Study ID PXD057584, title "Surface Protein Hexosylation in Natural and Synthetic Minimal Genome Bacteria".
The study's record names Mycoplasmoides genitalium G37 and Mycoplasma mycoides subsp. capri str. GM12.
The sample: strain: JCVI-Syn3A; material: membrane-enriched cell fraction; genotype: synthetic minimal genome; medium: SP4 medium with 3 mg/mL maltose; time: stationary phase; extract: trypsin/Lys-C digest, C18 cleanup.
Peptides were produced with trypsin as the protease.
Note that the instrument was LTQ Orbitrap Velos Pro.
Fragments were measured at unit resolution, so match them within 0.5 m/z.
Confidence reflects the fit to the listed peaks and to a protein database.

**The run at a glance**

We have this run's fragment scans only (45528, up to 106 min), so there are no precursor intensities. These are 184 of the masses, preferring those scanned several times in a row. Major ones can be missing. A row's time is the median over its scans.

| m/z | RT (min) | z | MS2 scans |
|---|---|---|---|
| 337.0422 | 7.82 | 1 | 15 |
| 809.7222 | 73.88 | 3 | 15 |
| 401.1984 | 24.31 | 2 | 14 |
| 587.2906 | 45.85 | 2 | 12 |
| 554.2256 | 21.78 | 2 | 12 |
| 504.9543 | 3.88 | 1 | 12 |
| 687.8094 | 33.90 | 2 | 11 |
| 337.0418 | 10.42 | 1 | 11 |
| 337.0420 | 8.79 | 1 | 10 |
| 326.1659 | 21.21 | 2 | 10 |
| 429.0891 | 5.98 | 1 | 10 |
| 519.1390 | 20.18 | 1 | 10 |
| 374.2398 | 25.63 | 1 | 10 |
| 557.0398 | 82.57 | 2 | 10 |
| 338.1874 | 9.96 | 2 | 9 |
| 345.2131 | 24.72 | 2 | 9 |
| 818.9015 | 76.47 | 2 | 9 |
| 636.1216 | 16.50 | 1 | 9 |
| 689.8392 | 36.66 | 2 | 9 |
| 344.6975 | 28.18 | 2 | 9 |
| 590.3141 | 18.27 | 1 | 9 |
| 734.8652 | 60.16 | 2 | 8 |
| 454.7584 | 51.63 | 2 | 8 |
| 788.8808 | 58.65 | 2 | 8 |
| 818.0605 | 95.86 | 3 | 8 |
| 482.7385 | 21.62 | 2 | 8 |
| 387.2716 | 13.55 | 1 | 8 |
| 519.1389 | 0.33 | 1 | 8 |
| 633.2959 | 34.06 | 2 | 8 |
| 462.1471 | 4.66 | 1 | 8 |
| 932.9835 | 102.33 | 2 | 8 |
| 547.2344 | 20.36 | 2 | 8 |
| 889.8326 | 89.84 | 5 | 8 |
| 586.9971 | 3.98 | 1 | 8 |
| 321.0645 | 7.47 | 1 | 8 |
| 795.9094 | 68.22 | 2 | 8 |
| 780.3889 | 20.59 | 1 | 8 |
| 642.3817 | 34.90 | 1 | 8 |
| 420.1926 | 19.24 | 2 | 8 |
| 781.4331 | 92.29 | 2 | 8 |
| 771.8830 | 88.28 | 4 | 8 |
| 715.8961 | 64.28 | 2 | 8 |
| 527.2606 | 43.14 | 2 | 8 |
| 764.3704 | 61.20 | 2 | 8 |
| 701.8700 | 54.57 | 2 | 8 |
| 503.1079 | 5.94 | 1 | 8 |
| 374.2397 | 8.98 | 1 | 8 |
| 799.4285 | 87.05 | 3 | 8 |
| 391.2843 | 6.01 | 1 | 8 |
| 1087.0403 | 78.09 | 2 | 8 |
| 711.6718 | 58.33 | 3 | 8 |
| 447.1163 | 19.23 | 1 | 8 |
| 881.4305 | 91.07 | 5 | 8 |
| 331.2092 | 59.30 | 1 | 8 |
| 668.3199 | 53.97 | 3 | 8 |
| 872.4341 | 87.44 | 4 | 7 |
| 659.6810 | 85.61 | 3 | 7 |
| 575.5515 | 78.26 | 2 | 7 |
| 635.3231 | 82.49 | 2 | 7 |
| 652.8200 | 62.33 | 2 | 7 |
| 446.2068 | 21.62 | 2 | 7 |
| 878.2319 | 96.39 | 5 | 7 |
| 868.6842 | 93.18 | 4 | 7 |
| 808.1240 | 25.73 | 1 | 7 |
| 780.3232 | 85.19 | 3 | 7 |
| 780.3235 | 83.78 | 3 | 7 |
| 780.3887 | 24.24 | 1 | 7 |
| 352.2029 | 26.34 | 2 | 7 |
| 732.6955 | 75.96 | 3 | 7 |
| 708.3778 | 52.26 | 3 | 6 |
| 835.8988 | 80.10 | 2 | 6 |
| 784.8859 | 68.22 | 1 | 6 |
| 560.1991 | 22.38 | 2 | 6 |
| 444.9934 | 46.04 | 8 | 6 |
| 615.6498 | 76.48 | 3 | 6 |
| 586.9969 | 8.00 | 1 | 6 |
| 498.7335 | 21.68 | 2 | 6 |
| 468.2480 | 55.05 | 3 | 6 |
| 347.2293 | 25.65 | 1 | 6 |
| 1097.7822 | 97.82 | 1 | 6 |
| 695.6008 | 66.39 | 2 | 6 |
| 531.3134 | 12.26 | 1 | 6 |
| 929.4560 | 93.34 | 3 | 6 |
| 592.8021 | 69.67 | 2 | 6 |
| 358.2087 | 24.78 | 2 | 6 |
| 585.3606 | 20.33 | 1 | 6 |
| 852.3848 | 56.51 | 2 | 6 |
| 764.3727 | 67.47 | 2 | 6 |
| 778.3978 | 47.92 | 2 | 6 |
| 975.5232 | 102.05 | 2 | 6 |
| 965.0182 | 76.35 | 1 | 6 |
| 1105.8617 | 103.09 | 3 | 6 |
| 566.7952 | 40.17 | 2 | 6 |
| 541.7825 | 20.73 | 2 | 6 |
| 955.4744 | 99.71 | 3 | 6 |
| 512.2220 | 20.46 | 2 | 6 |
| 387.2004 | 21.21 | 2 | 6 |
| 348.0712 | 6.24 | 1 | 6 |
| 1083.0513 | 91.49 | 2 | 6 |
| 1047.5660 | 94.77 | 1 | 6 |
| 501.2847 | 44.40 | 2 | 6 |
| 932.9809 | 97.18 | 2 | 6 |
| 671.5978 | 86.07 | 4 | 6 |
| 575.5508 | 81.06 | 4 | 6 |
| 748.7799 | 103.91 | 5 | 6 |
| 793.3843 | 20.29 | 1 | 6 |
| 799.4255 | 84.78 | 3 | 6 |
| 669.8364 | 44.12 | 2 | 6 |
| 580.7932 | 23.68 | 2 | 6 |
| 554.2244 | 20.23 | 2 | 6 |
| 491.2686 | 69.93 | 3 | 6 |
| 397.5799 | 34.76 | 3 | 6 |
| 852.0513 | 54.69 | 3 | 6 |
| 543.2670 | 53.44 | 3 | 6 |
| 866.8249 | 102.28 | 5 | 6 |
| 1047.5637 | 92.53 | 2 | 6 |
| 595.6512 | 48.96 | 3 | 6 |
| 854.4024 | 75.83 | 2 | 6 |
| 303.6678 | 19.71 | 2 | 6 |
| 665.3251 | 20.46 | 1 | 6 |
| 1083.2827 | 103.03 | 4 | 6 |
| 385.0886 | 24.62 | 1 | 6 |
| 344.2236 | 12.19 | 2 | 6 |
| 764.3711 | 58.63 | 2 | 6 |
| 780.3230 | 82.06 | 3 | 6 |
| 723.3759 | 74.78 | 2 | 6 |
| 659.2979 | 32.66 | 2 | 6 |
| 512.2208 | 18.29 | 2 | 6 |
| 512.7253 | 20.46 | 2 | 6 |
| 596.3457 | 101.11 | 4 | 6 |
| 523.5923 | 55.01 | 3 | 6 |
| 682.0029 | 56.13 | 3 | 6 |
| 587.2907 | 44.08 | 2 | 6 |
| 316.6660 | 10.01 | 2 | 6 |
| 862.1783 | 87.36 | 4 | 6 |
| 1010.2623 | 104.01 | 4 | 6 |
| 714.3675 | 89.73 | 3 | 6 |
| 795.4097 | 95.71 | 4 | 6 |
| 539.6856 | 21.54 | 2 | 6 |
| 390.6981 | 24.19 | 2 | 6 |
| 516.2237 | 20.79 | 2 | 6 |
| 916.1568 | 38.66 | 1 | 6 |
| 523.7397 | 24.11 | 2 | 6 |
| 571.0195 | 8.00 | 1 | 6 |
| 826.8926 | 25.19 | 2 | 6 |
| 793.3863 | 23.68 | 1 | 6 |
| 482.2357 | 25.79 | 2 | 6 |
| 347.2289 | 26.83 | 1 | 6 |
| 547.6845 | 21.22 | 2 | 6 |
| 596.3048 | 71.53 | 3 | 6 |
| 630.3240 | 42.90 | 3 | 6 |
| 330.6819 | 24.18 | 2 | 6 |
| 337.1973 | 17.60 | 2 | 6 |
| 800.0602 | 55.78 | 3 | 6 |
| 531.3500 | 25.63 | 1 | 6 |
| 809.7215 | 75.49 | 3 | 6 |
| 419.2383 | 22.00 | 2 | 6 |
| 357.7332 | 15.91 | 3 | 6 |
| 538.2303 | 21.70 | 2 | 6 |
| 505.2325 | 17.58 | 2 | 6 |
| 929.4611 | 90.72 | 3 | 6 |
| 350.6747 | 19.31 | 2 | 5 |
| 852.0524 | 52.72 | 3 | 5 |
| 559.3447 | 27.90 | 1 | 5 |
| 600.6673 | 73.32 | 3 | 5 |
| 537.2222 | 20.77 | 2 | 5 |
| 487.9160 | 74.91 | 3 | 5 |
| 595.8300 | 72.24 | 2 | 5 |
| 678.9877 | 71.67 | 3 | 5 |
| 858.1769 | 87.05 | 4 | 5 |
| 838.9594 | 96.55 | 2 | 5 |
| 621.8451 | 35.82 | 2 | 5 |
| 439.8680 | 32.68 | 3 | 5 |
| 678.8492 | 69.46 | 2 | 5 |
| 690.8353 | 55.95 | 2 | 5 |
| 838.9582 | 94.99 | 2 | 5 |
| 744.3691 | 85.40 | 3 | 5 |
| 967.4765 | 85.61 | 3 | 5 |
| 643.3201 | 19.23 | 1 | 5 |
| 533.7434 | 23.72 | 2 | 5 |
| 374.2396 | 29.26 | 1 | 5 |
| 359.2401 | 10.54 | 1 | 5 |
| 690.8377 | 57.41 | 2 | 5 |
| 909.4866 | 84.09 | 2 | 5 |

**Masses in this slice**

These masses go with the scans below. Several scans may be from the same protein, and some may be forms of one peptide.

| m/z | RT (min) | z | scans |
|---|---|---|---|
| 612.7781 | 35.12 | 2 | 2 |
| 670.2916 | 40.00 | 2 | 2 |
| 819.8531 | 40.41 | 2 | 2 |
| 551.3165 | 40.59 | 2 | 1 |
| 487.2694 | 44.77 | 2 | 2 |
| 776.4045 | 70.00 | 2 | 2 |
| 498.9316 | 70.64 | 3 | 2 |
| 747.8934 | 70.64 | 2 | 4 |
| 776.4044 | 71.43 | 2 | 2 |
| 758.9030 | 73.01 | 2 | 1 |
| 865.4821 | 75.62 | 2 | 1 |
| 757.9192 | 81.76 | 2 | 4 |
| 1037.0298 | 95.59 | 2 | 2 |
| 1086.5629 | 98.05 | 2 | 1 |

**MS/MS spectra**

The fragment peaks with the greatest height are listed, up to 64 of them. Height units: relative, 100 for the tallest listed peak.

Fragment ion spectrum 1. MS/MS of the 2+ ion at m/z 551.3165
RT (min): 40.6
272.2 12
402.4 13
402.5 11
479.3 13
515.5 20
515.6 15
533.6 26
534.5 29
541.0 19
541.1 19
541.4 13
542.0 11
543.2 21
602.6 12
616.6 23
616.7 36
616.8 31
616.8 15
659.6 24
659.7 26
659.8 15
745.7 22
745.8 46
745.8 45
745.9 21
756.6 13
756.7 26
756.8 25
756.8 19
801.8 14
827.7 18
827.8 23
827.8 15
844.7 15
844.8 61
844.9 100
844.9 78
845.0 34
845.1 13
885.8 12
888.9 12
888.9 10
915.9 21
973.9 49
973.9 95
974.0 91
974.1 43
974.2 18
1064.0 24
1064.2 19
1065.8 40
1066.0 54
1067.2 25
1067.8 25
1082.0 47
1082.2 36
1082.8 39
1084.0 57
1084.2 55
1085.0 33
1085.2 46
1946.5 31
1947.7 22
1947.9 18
Peaks accounted for: y3 +INR 402.4, y4 +L 515.5, y5 +T 616.7, y6 +E 745.8, y7 +V 844.9, y8 +E 973.9, y7-NH3 827.8
Rank 1: KEVETLINR
Posterior probability: 90%

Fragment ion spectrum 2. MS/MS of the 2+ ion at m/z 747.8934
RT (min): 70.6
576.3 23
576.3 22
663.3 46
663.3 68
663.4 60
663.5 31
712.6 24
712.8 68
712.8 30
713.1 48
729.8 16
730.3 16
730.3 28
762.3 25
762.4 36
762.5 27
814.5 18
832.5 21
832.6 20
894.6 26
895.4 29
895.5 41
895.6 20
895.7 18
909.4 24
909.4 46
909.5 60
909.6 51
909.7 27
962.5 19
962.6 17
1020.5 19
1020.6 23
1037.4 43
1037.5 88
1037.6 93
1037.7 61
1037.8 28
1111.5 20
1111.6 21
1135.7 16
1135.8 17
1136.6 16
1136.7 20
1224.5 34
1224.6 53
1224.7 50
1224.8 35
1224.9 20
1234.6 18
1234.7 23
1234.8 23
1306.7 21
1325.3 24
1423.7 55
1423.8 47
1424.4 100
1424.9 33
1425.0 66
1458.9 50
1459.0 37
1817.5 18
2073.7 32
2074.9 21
Peaks accounted for: y5 576.3, y6 +S 663.3, y7 +V 762.4, y8 +F 909.5, y9 +Q 1037.6, y10 +V 1136.7, b8 832.5, b12 1234.8, y9-NH3 1020.6, y12-H2O 1306.7, b8-H2O 814.5
Rank 1: IGSTVQFVSSLDNK
Posterior probability: 90%

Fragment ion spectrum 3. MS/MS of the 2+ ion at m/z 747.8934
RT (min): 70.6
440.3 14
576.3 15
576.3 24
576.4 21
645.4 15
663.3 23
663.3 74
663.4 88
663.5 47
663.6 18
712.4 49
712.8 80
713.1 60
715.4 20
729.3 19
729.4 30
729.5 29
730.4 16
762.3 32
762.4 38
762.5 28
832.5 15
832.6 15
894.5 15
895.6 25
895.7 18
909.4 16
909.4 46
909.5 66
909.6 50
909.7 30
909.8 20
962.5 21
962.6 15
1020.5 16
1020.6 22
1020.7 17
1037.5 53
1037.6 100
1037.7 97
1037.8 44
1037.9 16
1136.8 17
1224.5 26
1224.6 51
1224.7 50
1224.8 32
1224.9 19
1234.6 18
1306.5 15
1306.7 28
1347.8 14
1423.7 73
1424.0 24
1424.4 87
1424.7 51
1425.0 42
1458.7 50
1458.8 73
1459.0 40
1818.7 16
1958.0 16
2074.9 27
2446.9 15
Same precursor as scan 2 and at about the same time. Shared peaks include scan 2's b8, b12, y5, y6, y7, y8, y9 and y10.
Peaks accounted for: y5 576.3, y6 +S 663.4, y7 +V 762.4, y8 +F 909.5, y9 +Q 1037.6, y10 +V 1136.8, b8 832.6, b12 1234.6, y6-H2O 645.4, y9-NH3 1020.6, y12-H2O 1306.7, b5-H2O 440.3, b7-H2O 715.4
Rank 1: IGSTVQFVSSLDNK
Posterior probability: 90%

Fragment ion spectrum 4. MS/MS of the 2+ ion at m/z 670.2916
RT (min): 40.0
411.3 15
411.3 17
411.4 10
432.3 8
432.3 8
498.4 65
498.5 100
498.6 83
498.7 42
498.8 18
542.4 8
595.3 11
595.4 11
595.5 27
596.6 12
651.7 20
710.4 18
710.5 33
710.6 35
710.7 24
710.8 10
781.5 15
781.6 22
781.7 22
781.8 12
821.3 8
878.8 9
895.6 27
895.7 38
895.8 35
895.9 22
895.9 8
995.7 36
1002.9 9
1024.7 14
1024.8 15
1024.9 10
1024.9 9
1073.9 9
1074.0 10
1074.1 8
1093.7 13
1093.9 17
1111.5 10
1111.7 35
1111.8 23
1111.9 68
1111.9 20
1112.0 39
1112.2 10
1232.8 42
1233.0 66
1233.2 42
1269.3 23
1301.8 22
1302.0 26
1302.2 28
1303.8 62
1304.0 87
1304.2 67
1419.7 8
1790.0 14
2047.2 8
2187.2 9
Peaks accounted for: y4 432.3, y5 +Y 595.5, y6 +D 710.6, y7 +A 781.6, y8 +N 895.7, y9 +E 1024.8, y10 +S 1111.9, y10-H2O 1093.7, b5-NH3 542.4, y5+i 596.6
Rank 1: DLSENADYDAAR
Posterior probability: 90%

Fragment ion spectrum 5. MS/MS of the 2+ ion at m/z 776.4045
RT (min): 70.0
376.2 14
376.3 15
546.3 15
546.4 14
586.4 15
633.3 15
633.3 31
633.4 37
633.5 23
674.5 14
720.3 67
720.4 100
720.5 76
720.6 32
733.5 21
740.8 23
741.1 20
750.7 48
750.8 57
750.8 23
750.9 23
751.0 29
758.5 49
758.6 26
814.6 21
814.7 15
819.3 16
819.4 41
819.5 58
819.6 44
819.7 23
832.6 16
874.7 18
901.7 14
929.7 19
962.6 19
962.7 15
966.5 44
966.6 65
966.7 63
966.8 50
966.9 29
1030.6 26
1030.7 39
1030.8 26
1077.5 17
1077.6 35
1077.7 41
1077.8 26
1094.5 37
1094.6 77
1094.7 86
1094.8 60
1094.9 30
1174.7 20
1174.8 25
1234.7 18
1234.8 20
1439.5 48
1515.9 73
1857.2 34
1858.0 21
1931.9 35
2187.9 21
Peaks accounted for: y4 546.3, y5 +S 633.4, y6 +S 720.4, y7 +V 819.5, y8 +F 966.6, y9 +Q 1094.7, b6 586.4, b7 +F 733.5, b8 +V 832.6, b12 1234.8, y9-NH3 1077.8, b8-H2O 814.6, b9-H2O 901.7
Rank 1: IGSTVQFVSSLDNK(cam)
Posterior probability: 15%
Also possible: IGSTVQFVSSLD(cam)NK, 15%
Same sequence; the site is what is uncertain.

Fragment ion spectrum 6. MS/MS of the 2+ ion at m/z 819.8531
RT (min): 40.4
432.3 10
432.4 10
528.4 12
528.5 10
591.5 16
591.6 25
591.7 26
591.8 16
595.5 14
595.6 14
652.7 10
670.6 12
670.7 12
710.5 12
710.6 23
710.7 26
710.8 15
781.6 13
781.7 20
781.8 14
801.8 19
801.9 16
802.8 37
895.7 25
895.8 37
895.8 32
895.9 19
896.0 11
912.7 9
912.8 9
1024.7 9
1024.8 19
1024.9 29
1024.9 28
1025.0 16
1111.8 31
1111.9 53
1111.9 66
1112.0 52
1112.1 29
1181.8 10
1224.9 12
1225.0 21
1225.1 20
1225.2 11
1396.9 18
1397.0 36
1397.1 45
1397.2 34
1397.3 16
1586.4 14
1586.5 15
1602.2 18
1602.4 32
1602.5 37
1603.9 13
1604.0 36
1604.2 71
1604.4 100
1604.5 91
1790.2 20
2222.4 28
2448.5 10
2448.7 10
Compared with scan 4, this peptide measures about 299.12 Da heavier. Recurring here: scan 4's y4, y5, y6, y7, y8, y9 and y10.
Peaks accounted for: y4 432.4, y5 +Y 595.6, y6 +D 710.7, y7 +A 781.7, y8 +N 895.8, y9 +E 1024.9, y10 +S 1111.9, y11 +L 1225.0, y12²⁺ +D 670.7, y13 +G 1397.0, b5 528.4, b9-NH3 912.7
Rank 1: NQGDLSENADYDAAR
Posterior probability: 90%

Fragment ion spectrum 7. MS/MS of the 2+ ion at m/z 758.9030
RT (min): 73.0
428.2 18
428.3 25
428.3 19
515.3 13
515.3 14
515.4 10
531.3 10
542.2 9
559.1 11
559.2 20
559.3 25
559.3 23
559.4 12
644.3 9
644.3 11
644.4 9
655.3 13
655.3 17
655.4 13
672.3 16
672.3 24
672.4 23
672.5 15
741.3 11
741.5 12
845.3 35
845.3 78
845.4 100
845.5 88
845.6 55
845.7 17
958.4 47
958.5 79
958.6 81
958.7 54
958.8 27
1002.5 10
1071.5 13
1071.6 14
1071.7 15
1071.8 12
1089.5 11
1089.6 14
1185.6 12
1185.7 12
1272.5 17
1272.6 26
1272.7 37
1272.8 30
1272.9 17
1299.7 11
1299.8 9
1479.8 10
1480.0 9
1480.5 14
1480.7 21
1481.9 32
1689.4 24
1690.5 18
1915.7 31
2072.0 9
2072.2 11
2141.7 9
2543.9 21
Peaks accounted for: y4 428.3, y5 +S 515.3, y6 +E 644.3, y8 +SN 845.4, y9 +I 958.6, y10 +L 1071.7, y11 +N 1185.7, y12 +S 1272.7, b5 559.3, b6 +I 672.3, b9 +SNE 1002.5, b10 +S 1089.6, b12 +PI 1299.7, b5-NH3 542.2, b6-NH3 655.3, a5 531.3, b7-H2O or y7-NH3 741.3
Rank 1: PFSNLISNESPIAK
Posterior probability: 99%

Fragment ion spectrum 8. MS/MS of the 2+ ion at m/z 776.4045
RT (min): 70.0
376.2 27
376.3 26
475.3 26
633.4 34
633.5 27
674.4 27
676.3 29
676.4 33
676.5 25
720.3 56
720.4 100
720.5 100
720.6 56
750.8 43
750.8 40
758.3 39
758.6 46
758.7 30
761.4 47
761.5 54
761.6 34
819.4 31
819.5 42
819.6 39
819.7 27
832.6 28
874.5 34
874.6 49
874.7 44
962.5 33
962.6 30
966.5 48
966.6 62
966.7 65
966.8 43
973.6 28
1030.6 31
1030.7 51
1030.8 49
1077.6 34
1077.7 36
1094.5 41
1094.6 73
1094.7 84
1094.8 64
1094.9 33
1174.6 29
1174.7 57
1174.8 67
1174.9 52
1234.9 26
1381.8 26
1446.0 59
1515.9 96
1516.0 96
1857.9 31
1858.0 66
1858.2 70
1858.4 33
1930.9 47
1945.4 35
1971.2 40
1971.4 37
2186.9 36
Peaks accounted for: y5 633.4, y6 +S 720.4, y7 +V 819.5, y8 +F 966.7, y9 +Q 1094.7, y12 +STV 1381.8, b8 832.6
Rank 1: IGSTVQFVSSLD(cam)NK
Posterior probability: 20%
Also possible: IGSTVQFVSSLDNK(cam), 10%
Same sequence; the site is what is uncertain.

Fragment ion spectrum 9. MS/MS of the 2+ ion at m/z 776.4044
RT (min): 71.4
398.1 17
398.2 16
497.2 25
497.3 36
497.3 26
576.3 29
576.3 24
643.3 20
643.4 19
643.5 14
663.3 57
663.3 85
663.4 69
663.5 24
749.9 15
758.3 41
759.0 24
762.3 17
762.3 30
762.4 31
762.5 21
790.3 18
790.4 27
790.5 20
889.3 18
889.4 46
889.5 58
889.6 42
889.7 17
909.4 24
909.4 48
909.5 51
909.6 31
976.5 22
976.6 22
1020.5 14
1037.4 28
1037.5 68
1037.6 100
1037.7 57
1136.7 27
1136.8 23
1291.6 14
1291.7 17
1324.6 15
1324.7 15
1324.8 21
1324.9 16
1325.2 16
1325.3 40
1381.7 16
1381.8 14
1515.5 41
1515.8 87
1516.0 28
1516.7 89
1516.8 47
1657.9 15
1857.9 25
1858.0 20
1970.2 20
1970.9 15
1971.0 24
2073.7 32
Relative to scan 2, the neutral mass is about 57.02 Da heavier. The peaks in common include that scan's y5, y6, y7, y8, y9 and y10. Moved by the same mass: that scan's b8 to 889.5, b12 to 1291.7.
Peaks accounted for: y5 576.3, y6 +S 663.3, y7 +V 762.4, y8 +F 909.5, y9 +Q 1037.6, y10 +V 1136.7, y12 +ST 1324.8, y13 +G 1381.7, b6 643.3, b7 +F 790.4, b8 +V 889.5, b9 +S 976.6, b12 +SLD 1291.7, y9-NH3 1020.5, b4-H2O 398.1, b5-H2O 497.3
Rank 1: (cam)-IGSTVQFVSSLDNK
Posterior probability: 80%

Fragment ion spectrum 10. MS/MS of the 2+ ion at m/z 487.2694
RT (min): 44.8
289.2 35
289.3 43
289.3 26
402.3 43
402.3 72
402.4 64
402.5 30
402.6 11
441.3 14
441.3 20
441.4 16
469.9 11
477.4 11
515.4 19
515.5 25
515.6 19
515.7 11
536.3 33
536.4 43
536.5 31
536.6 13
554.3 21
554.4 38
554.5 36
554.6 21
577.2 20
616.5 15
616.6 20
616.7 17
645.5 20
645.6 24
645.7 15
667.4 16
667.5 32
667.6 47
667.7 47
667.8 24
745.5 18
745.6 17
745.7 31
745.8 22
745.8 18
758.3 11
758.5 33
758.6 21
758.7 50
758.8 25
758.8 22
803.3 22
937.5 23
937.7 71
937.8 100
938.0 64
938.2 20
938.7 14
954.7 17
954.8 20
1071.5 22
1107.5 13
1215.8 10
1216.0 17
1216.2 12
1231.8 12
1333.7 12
Relative to scan 1, the neutral mass is about 128.09 Da lighter. Recurring here: that scan's y3, y4, y5 and y6.
Peaks accounted for: y2 +NR 289.3, y3 +I 402.3, y4 +L 515.5, y5 +T 616.6, y6 +E 745.7, b4-H2O 441.3, b5-H2O 554.4, b6-H2O 667.6
Rank 1: EVETLINR
Posterior probability: 90%

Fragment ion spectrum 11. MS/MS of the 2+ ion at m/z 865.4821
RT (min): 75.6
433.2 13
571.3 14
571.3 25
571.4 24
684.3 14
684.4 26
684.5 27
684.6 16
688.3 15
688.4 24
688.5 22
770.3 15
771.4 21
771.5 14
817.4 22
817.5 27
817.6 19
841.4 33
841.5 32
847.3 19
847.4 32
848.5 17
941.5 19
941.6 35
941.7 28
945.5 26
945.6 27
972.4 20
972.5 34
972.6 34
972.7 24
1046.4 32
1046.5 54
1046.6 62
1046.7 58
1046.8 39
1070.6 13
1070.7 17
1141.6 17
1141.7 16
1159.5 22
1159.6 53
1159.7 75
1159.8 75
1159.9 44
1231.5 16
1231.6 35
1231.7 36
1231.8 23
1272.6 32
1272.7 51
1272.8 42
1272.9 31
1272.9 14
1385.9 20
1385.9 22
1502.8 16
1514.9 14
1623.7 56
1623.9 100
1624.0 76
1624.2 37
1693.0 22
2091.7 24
Peaks accounted for: y6 688.4, y7 +E 817.5, y8 +Q 945.6, y9 +T 1046.6, y10 +L 1159.8, y11 +I 1272.7, y12 +I 1385.9, y13 +E 1514.9, b5 571.3, b6 +L 684.5, y10-H2O 1141.6
Rank 1: SKEIILTQEGLEELK
Posterior probability: 90%

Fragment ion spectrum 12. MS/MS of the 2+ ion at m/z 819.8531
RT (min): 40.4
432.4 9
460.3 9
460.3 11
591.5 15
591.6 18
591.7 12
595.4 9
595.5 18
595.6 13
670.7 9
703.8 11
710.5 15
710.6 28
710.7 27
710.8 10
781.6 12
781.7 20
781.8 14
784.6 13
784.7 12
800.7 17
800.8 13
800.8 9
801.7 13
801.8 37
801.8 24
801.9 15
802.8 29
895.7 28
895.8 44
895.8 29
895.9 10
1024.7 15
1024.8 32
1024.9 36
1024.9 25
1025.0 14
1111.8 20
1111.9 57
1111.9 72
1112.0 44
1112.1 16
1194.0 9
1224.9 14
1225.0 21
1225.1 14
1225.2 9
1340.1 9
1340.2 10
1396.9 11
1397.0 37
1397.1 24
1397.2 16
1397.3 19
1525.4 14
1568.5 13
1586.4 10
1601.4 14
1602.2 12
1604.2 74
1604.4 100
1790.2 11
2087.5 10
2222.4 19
The same precursor as scan 6 and at about the same time. Recurring here: scan 6's y6, y7, y8, y9, y10, y11, y12²⁺ and y13.
Peaks accounted for: y4 432.4, y5 +Y 595.5, y6 +D 710.6, y7 +A 781.7, y8 +N 895.8, y9 +E 1024.9, y10 +S 1111.9, y11 +L 1225.0, y12²⁺ +D 670.7, y13 +G 1397.0
Rank 1: NQGDLSENADYDAAR
Posterior probability: 90%

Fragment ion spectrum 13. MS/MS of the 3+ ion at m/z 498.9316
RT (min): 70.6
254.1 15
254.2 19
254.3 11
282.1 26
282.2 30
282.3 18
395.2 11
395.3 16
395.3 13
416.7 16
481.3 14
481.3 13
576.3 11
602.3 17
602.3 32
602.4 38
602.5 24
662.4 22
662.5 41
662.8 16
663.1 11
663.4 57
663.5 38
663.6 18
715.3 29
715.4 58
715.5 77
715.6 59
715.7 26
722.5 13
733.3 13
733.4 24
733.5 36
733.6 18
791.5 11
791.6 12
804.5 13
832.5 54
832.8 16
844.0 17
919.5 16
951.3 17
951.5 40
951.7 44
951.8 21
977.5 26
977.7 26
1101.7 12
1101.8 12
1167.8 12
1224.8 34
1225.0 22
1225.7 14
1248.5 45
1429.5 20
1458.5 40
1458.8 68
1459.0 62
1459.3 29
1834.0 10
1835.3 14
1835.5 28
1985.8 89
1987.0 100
Same neutral mass as scan 2, at another charge and at about the same time. Recurring here: that scan's b8, y5 and y6.
Peaks accounted for: y5 576.3, y6 +S 663.4, y12²⁺ 662.8, b7 733.5, b8 +V 832.5, b8²⁺ 416.7, b9 +S 919.5, b7-H2O 715.5, b11-H2O 1101.7
Rank 1: IGSTVQFVSSLDNK
Posterior probability: 90%

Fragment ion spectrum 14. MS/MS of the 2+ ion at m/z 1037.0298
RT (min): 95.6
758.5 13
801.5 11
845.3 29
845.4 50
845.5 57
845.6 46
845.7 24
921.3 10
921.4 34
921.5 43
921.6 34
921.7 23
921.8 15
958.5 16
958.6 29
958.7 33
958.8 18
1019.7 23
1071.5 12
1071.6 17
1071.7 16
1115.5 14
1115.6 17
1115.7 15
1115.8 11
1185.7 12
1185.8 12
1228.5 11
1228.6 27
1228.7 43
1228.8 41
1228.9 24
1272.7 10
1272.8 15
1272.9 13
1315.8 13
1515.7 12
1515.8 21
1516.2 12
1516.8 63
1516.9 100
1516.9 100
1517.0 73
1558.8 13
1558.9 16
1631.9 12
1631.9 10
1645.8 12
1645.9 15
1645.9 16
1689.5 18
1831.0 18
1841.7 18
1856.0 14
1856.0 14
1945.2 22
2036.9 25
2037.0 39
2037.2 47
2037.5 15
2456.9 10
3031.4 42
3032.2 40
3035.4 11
Compared with scan 7, this peptide measures about 556.25 Da heavier. Shared peaks include scan 7's y8, y9, y10, y11 and y12. Shifted by that mass: scan 7's b5 to 1115.6 (b11 here), b6 to 1228.7 (b12 here), b9 to 1558.9 (b15 here), b10 to 1645.9 (b16 here), b12 to 1856.0 (b18 here).
Peaks accounted for: y7 758.5, y8 +S 845.5, y9 +I 958.7, y10 +L 1071.6, y11 +N 1185.7, y12 +S 1272.8, y14 +PF 1516.9, y15 +D 1631.9, y18 +IEA 1945.2, b8 801.5, b11 +SNL 1115.6, b12 +I 1228.7, b13 +S 1315.8, b15 +NE 1558.9, b16 +S 1645.9, b18 +PI 1856.0
Rank 1: GAIEADPFSNLISNESPIAK
Posterior probability: 90%

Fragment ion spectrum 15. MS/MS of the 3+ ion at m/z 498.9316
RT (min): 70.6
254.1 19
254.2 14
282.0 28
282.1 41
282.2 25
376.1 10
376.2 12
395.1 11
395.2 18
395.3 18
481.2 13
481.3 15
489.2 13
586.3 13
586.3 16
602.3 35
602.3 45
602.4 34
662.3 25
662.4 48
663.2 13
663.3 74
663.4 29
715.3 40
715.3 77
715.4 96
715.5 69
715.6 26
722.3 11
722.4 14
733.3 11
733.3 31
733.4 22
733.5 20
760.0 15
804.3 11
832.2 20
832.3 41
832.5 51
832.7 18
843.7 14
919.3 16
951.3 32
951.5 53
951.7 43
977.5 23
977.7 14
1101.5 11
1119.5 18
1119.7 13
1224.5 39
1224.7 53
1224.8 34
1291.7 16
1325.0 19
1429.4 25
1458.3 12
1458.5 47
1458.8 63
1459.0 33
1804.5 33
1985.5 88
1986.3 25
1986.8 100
The same precursor as scan 13 and at about the same time. Recurring here: scan 13's b7, b8, b9 and y6.
Peaks accounted for: y3 +DNK 376.2, y4 +L 489.2, y6 +SS 663.3, b6 586.3, b7 +F 733.3, b8 +V 832.5, b9 +S 919.3, b11 +SL 1119.5, b11-H2O 1101.5
Rank 1: IGSTVQFVSSLDNK
Posterior probability: 90%

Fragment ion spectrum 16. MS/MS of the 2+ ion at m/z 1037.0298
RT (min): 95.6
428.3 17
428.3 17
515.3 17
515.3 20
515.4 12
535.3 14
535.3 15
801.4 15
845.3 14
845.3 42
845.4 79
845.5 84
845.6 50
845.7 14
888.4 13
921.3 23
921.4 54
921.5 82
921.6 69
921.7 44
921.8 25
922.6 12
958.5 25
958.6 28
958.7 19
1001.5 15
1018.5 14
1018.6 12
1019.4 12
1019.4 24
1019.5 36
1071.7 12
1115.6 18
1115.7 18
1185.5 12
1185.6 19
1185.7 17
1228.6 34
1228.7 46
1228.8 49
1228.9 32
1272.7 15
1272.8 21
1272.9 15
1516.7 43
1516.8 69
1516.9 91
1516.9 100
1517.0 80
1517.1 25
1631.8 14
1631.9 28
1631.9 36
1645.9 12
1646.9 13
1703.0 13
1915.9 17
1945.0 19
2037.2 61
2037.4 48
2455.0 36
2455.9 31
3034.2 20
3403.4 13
The same precursor as scan 14 and at about the same time. Shared peaks include scan 14's y8, y9, y10, y11, y12, y14, y15 and y18.
Peaks accounted for: y4 428.3, y5 +S 515.3, y8 +SNE 845.5, y9 +I 958.6, y10 +L 1071.7, y11 +N 1185.6, y12 +S 1272.8, y14 +PF 1516.9, y15 +D 1631.9, y16 +A 1703.0, y18 +IE 1945.0, b8 801.4, b9 +S 888.4, b11 +NL 1115.7, b12 +I 1228.8, b16 1645.9, b16+i 1646.9
Rank 1: GAIEADPFSNLISNESPIAK
Posterior probability: 99%

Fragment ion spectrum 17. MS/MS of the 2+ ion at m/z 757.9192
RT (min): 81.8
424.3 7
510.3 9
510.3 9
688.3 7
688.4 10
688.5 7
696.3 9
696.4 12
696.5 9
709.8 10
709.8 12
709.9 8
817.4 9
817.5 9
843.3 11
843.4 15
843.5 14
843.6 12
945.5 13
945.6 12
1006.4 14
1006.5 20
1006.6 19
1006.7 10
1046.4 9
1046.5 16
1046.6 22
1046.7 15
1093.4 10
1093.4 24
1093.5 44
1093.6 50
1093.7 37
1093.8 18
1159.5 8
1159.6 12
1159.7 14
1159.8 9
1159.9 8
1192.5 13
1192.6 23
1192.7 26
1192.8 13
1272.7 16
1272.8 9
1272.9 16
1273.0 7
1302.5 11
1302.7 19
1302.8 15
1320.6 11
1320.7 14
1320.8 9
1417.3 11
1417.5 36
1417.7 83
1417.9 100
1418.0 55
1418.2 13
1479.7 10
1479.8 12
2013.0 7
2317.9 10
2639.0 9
Relative to scan 11, this peptide measures about 215.13 Da lighter. Recurring here: scan 11's y6, y7, y8, y9, y10 and y11.
Peaks accounted for: y6 688.4, y7 +E 817.4, y8 +Q 945.5, y9 +T 1046.6, y10 +L 1159.7, y11 +I 1272.7
Rank 1: EIILTQEGLEELK
Posterior probability: 90%

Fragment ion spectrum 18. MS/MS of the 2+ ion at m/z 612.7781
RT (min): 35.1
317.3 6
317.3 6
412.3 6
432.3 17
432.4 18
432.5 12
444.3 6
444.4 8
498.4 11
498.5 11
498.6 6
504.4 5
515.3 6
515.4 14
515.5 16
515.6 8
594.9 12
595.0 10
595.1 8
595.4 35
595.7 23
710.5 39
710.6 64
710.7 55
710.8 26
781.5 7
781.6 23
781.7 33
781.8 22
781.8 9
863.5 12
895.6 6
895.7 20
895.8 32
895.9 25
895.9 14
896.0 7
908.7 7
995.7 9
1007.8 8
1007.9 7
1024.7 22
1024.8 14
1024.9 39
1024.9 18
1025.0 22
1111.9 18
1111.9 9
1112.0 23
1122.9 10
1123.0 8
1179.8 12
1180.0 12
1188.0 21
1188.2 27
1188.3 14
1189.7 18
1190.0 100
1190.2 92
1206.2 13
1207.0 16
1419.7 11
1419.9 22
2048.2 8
Relative to scan 4, this peptide measures about 115.03 Da lighter. Shared peaks include scan 4's y4, y5, y6, y7, y8, y9 and y10.
Peaks accounted for: y3 +AAR 317.3, y4 +D 432.4, y5 +Y 595.4, y6 +D 710.6, y7 +A 781.7, y8 +N 895.8, y9 +E 1024.9, y10 +S 1111.9, b4 444.4, b5 +A 515.5, b8 +DYD 908.7, y9-NH3 1007.8, b5-NH3 498.4
Rank 1: LSENADYDAAR
Posterior probability: 90%

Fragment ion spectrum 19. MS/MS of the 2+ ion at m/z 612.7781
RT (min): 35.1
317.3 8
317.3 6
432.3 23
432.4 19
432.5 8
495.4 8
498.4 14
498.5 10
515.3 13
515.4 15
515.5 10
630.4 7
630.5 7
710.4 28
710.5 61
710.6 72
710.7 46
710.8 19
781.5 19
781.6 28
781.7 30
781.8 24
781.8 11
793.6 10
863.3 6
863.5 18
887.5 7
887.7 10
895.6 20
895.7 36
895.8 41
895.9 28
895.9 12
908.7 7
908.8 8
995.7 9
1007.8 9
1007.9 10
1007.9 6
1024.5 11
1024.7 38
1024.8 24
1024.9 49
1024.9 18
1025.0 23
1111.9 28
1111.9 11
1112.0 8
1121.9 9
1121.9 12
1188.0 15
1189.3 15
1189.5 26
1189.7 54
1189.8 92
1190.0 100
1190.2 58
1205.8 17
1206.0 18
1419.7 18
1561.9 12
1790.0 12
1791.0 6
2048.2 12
The same precursor as scan 18 and at about the same time. Shared peaks include that scan's b8, y3, y4, y6, y7, y8, y9 and y10.
Peaks accounted for: y3 +AAR 317.3, y4 +D 432.3, y6 +DY 710.6, y7 +A 781.7, y8 +N 895.8, y9 +E 1024.9, y10 +S 1111.9, b5 515.4, b6 +D 630.5, b7 +Y 793.6, b8 +D 908.8, y9-NH3 1007.8, b5-NH3 498.4
Rank 1: LSENADYDAAR
Posterior probability: 90%

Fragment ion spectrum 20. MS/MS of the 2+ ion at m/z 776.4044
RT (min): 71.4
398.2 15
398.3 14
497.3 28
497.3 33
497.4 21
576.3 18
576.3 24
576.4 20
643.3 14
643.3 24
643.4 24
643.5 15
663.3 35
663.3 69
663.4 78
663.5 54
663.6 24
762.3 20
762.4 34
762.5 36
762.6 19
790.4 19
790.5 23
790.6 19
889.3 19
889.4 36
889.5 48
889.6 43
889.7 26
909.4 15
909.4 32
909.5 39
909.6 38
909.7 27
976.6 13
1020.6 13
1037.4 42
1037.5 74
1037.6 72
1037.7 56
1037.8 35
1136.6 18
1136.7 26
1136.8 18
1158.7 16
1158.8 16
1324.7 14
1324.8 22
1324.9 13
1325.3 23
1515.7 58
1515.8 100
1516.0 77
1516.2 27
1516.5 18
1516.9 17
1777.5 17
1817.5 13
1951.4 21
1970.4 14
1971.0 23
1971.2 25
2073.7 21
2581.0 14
Compared with scan 13, this peptide measures about 57.02 Da heavier. Recurring here: scan 13's y5 and y6. Moved by the same mass: scan 13's b7 to 790.5, b8 to 889.5, b9 to 976.6.
Peaks accounted for: y5 576.3, y6 +S 663.4, y7 +V 762.5, y8 +F 909.5, y9 +Q 1037.5, y10 +V 1136.7, y12 +ST 1324.8, b6 643.4, b7 +F 790.5, b8 +V 889.5, b9 +S 976.6, y9-NH3 1020.6, b4-H2O 398.2, b5-H2O 497.3, b11-H2O 1158.7
Rank 1: (cam)-IGSTVQFVSSLDNK
Posterior probability: 65%

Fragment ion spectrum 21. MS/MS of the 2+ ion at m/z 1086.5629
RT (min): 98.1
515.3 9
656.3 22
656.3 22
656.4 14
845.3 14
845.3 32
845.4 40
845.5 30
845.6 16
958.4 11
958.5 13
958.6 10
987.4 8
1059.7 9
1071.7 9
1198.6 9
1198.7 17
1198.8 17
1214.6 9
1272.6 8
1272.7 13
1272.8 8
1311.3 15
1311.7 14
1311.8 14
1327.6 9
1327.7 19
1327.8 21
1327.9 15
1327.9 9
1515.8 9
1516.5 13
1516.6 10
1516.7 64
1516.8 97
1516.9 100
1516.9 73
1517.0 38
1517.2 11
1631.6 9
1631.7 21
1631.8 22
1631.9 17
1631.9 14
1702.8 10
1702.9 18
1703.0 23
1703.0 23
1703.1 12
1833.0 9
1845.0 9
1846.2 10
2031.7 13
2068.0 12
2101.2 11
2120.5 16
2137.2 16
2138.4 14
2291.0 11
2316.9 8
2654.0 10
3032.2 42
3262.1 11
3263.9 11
Compared with scan 14, the neutral mass is about 99.07 Da heavier. Recurring here: scan 14's y8, y9, y10, y12, y14 and y15. Shifted by that mass: that scan's b11 to 1214.6 (b12 here), b12 to 1327.8 (b13 here).
Peaks accounted for: y5 515.3, y8 +SNE 845.4, y9 +I 958.5, y10 +L 1071.7, y12 +SN 1272.7, y14 +PF 1516.9, y15 +D 1631.8, y16 +A 1703.0, b7 656.3, b10 +PFS 987.4, b12 +NL 1214.6, b13 +I 1327.8
Rank 1: VGAIEADPFSNLISNESPIAK
Posterior probability: 90%

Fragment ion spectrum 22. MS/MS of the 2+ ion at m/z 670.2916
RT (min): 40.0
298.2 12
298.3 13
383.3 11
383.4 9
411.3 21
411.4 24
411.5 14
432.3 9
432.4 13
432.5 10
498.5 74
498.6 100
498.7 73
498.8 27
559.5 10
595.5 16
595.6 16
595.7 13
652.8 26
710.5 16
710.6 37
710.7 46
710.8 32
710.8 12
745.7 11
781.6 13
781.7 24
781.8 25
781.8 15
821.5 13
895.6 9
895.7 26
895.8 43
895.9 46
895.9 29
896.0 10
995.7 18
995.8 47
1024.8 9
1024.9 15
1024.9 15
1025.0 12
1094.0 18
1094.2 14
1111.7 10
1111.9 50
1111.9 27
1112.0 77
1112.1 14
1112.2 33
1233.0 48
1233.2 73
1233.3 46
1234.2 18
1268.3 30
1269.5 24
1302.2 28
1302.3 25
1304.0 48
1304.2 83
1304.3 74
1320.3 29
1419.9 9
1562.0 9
The same precursor as scan 4 and at about the same time. The peaks in common include that scan's y4, y5, y6, y7, y8, y9 and y10.
Peaks accounted for: y4 432.4, y5 +Y 595.6, y6 +D 710.7, y7 +A 781.8, y8 +N 895.9, y9 +E 1024.9, y10 +S 1111.9, b5 559.5, b7 +AD 745.7
Rank 1: DLSENADYDAAR
Posterior probability: 90%

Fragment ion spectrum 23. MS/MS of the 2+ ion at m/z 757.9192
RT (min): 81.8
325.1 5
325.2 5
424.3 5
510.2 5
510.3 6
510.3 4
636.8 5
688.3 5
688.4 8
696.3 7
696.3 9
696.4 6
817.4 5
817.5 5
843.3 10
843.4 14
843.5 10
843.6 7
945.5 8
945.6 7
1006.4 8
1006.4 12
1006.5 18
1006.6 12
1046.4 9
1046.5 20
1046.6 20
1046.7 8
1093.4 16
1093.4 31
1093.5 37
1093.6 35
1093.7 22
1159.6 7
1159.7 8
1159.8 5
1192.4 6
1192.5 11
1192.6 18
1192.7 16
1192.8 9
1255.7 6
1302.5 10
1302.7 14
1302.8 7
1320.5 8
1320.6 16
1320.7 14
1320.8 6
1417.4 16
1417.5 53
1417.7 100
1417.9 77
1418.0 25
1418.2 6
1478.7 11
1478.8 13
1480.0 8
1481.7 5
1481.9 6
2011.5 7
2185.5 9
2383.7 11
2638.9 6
The same precursor as scan 17 and at about the same time. Shared peaks include that scan's y6, y7, y8, y9 and y10.
Peaks accounted for: y6 688.4, y7 +E 817.4, y8 +Q 945.5, y9 +T 1046.6, y10 +L 1159.7, y11²⁺ +I 636.8
Rank 1: EIILTQEGLEELK
Posterior probability: 90%

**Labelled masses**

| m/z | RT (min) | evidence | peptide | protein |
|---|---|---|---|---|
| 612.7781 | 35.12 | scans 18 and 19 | LSENADYDAAR | greA |
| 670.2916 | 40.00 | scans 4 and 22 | DLSENADYDAAR | greA |
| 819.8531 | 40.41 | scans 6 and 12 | NQGDLSENADYDAAR | greA |
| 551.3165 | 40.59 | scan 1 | KEVETLINR | greA |
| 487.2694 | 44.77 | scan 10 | EVETLINR | greA |
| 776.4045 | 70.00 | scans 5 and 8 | IGSTVQFVSSLD(cam)NK (only a guess) | greA, if the peptide is right |
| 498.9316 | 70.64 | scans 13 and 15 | IGSTVQFVSSLDNK | greA |
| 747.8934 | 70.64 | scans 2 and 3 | IGSTVQFVSSLDNK | greA |
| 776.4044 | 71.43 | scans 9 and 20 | (cam)-IGSTVQFVSSLDNK (uncertain) | greA, if the peptide is right |
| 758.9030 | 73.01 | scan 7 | PFSNLISNESPIAK | greA |
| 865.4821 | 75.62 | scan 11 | SKEIILTQEGLEELK | greA |
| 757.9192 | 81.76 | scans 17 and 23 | EIILTQEGLEELK | greA |
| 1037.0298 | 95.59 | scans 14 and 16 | GAIEADPFSNLISNESPIAK | greA |
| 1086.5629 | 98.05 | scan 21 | VGAIEADPFSNLISNESPIAK | greA |

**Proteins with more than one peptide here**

- Scans 1, 2, 3, 4, 6, 7, 10, 11, 12, 13, 14, 15, 16, 17, 18, 19, 21, 22 and 23: 11 peptides of Transcription elongation factor GreA (greA, Q6MTU9, Mycoplasma mycoides). These scans cover residues 2-16, 39-53, 64-72, 89-102 and 109-129 of its 157 residues. Scans 5, 8, 9 and 20 may belong here too.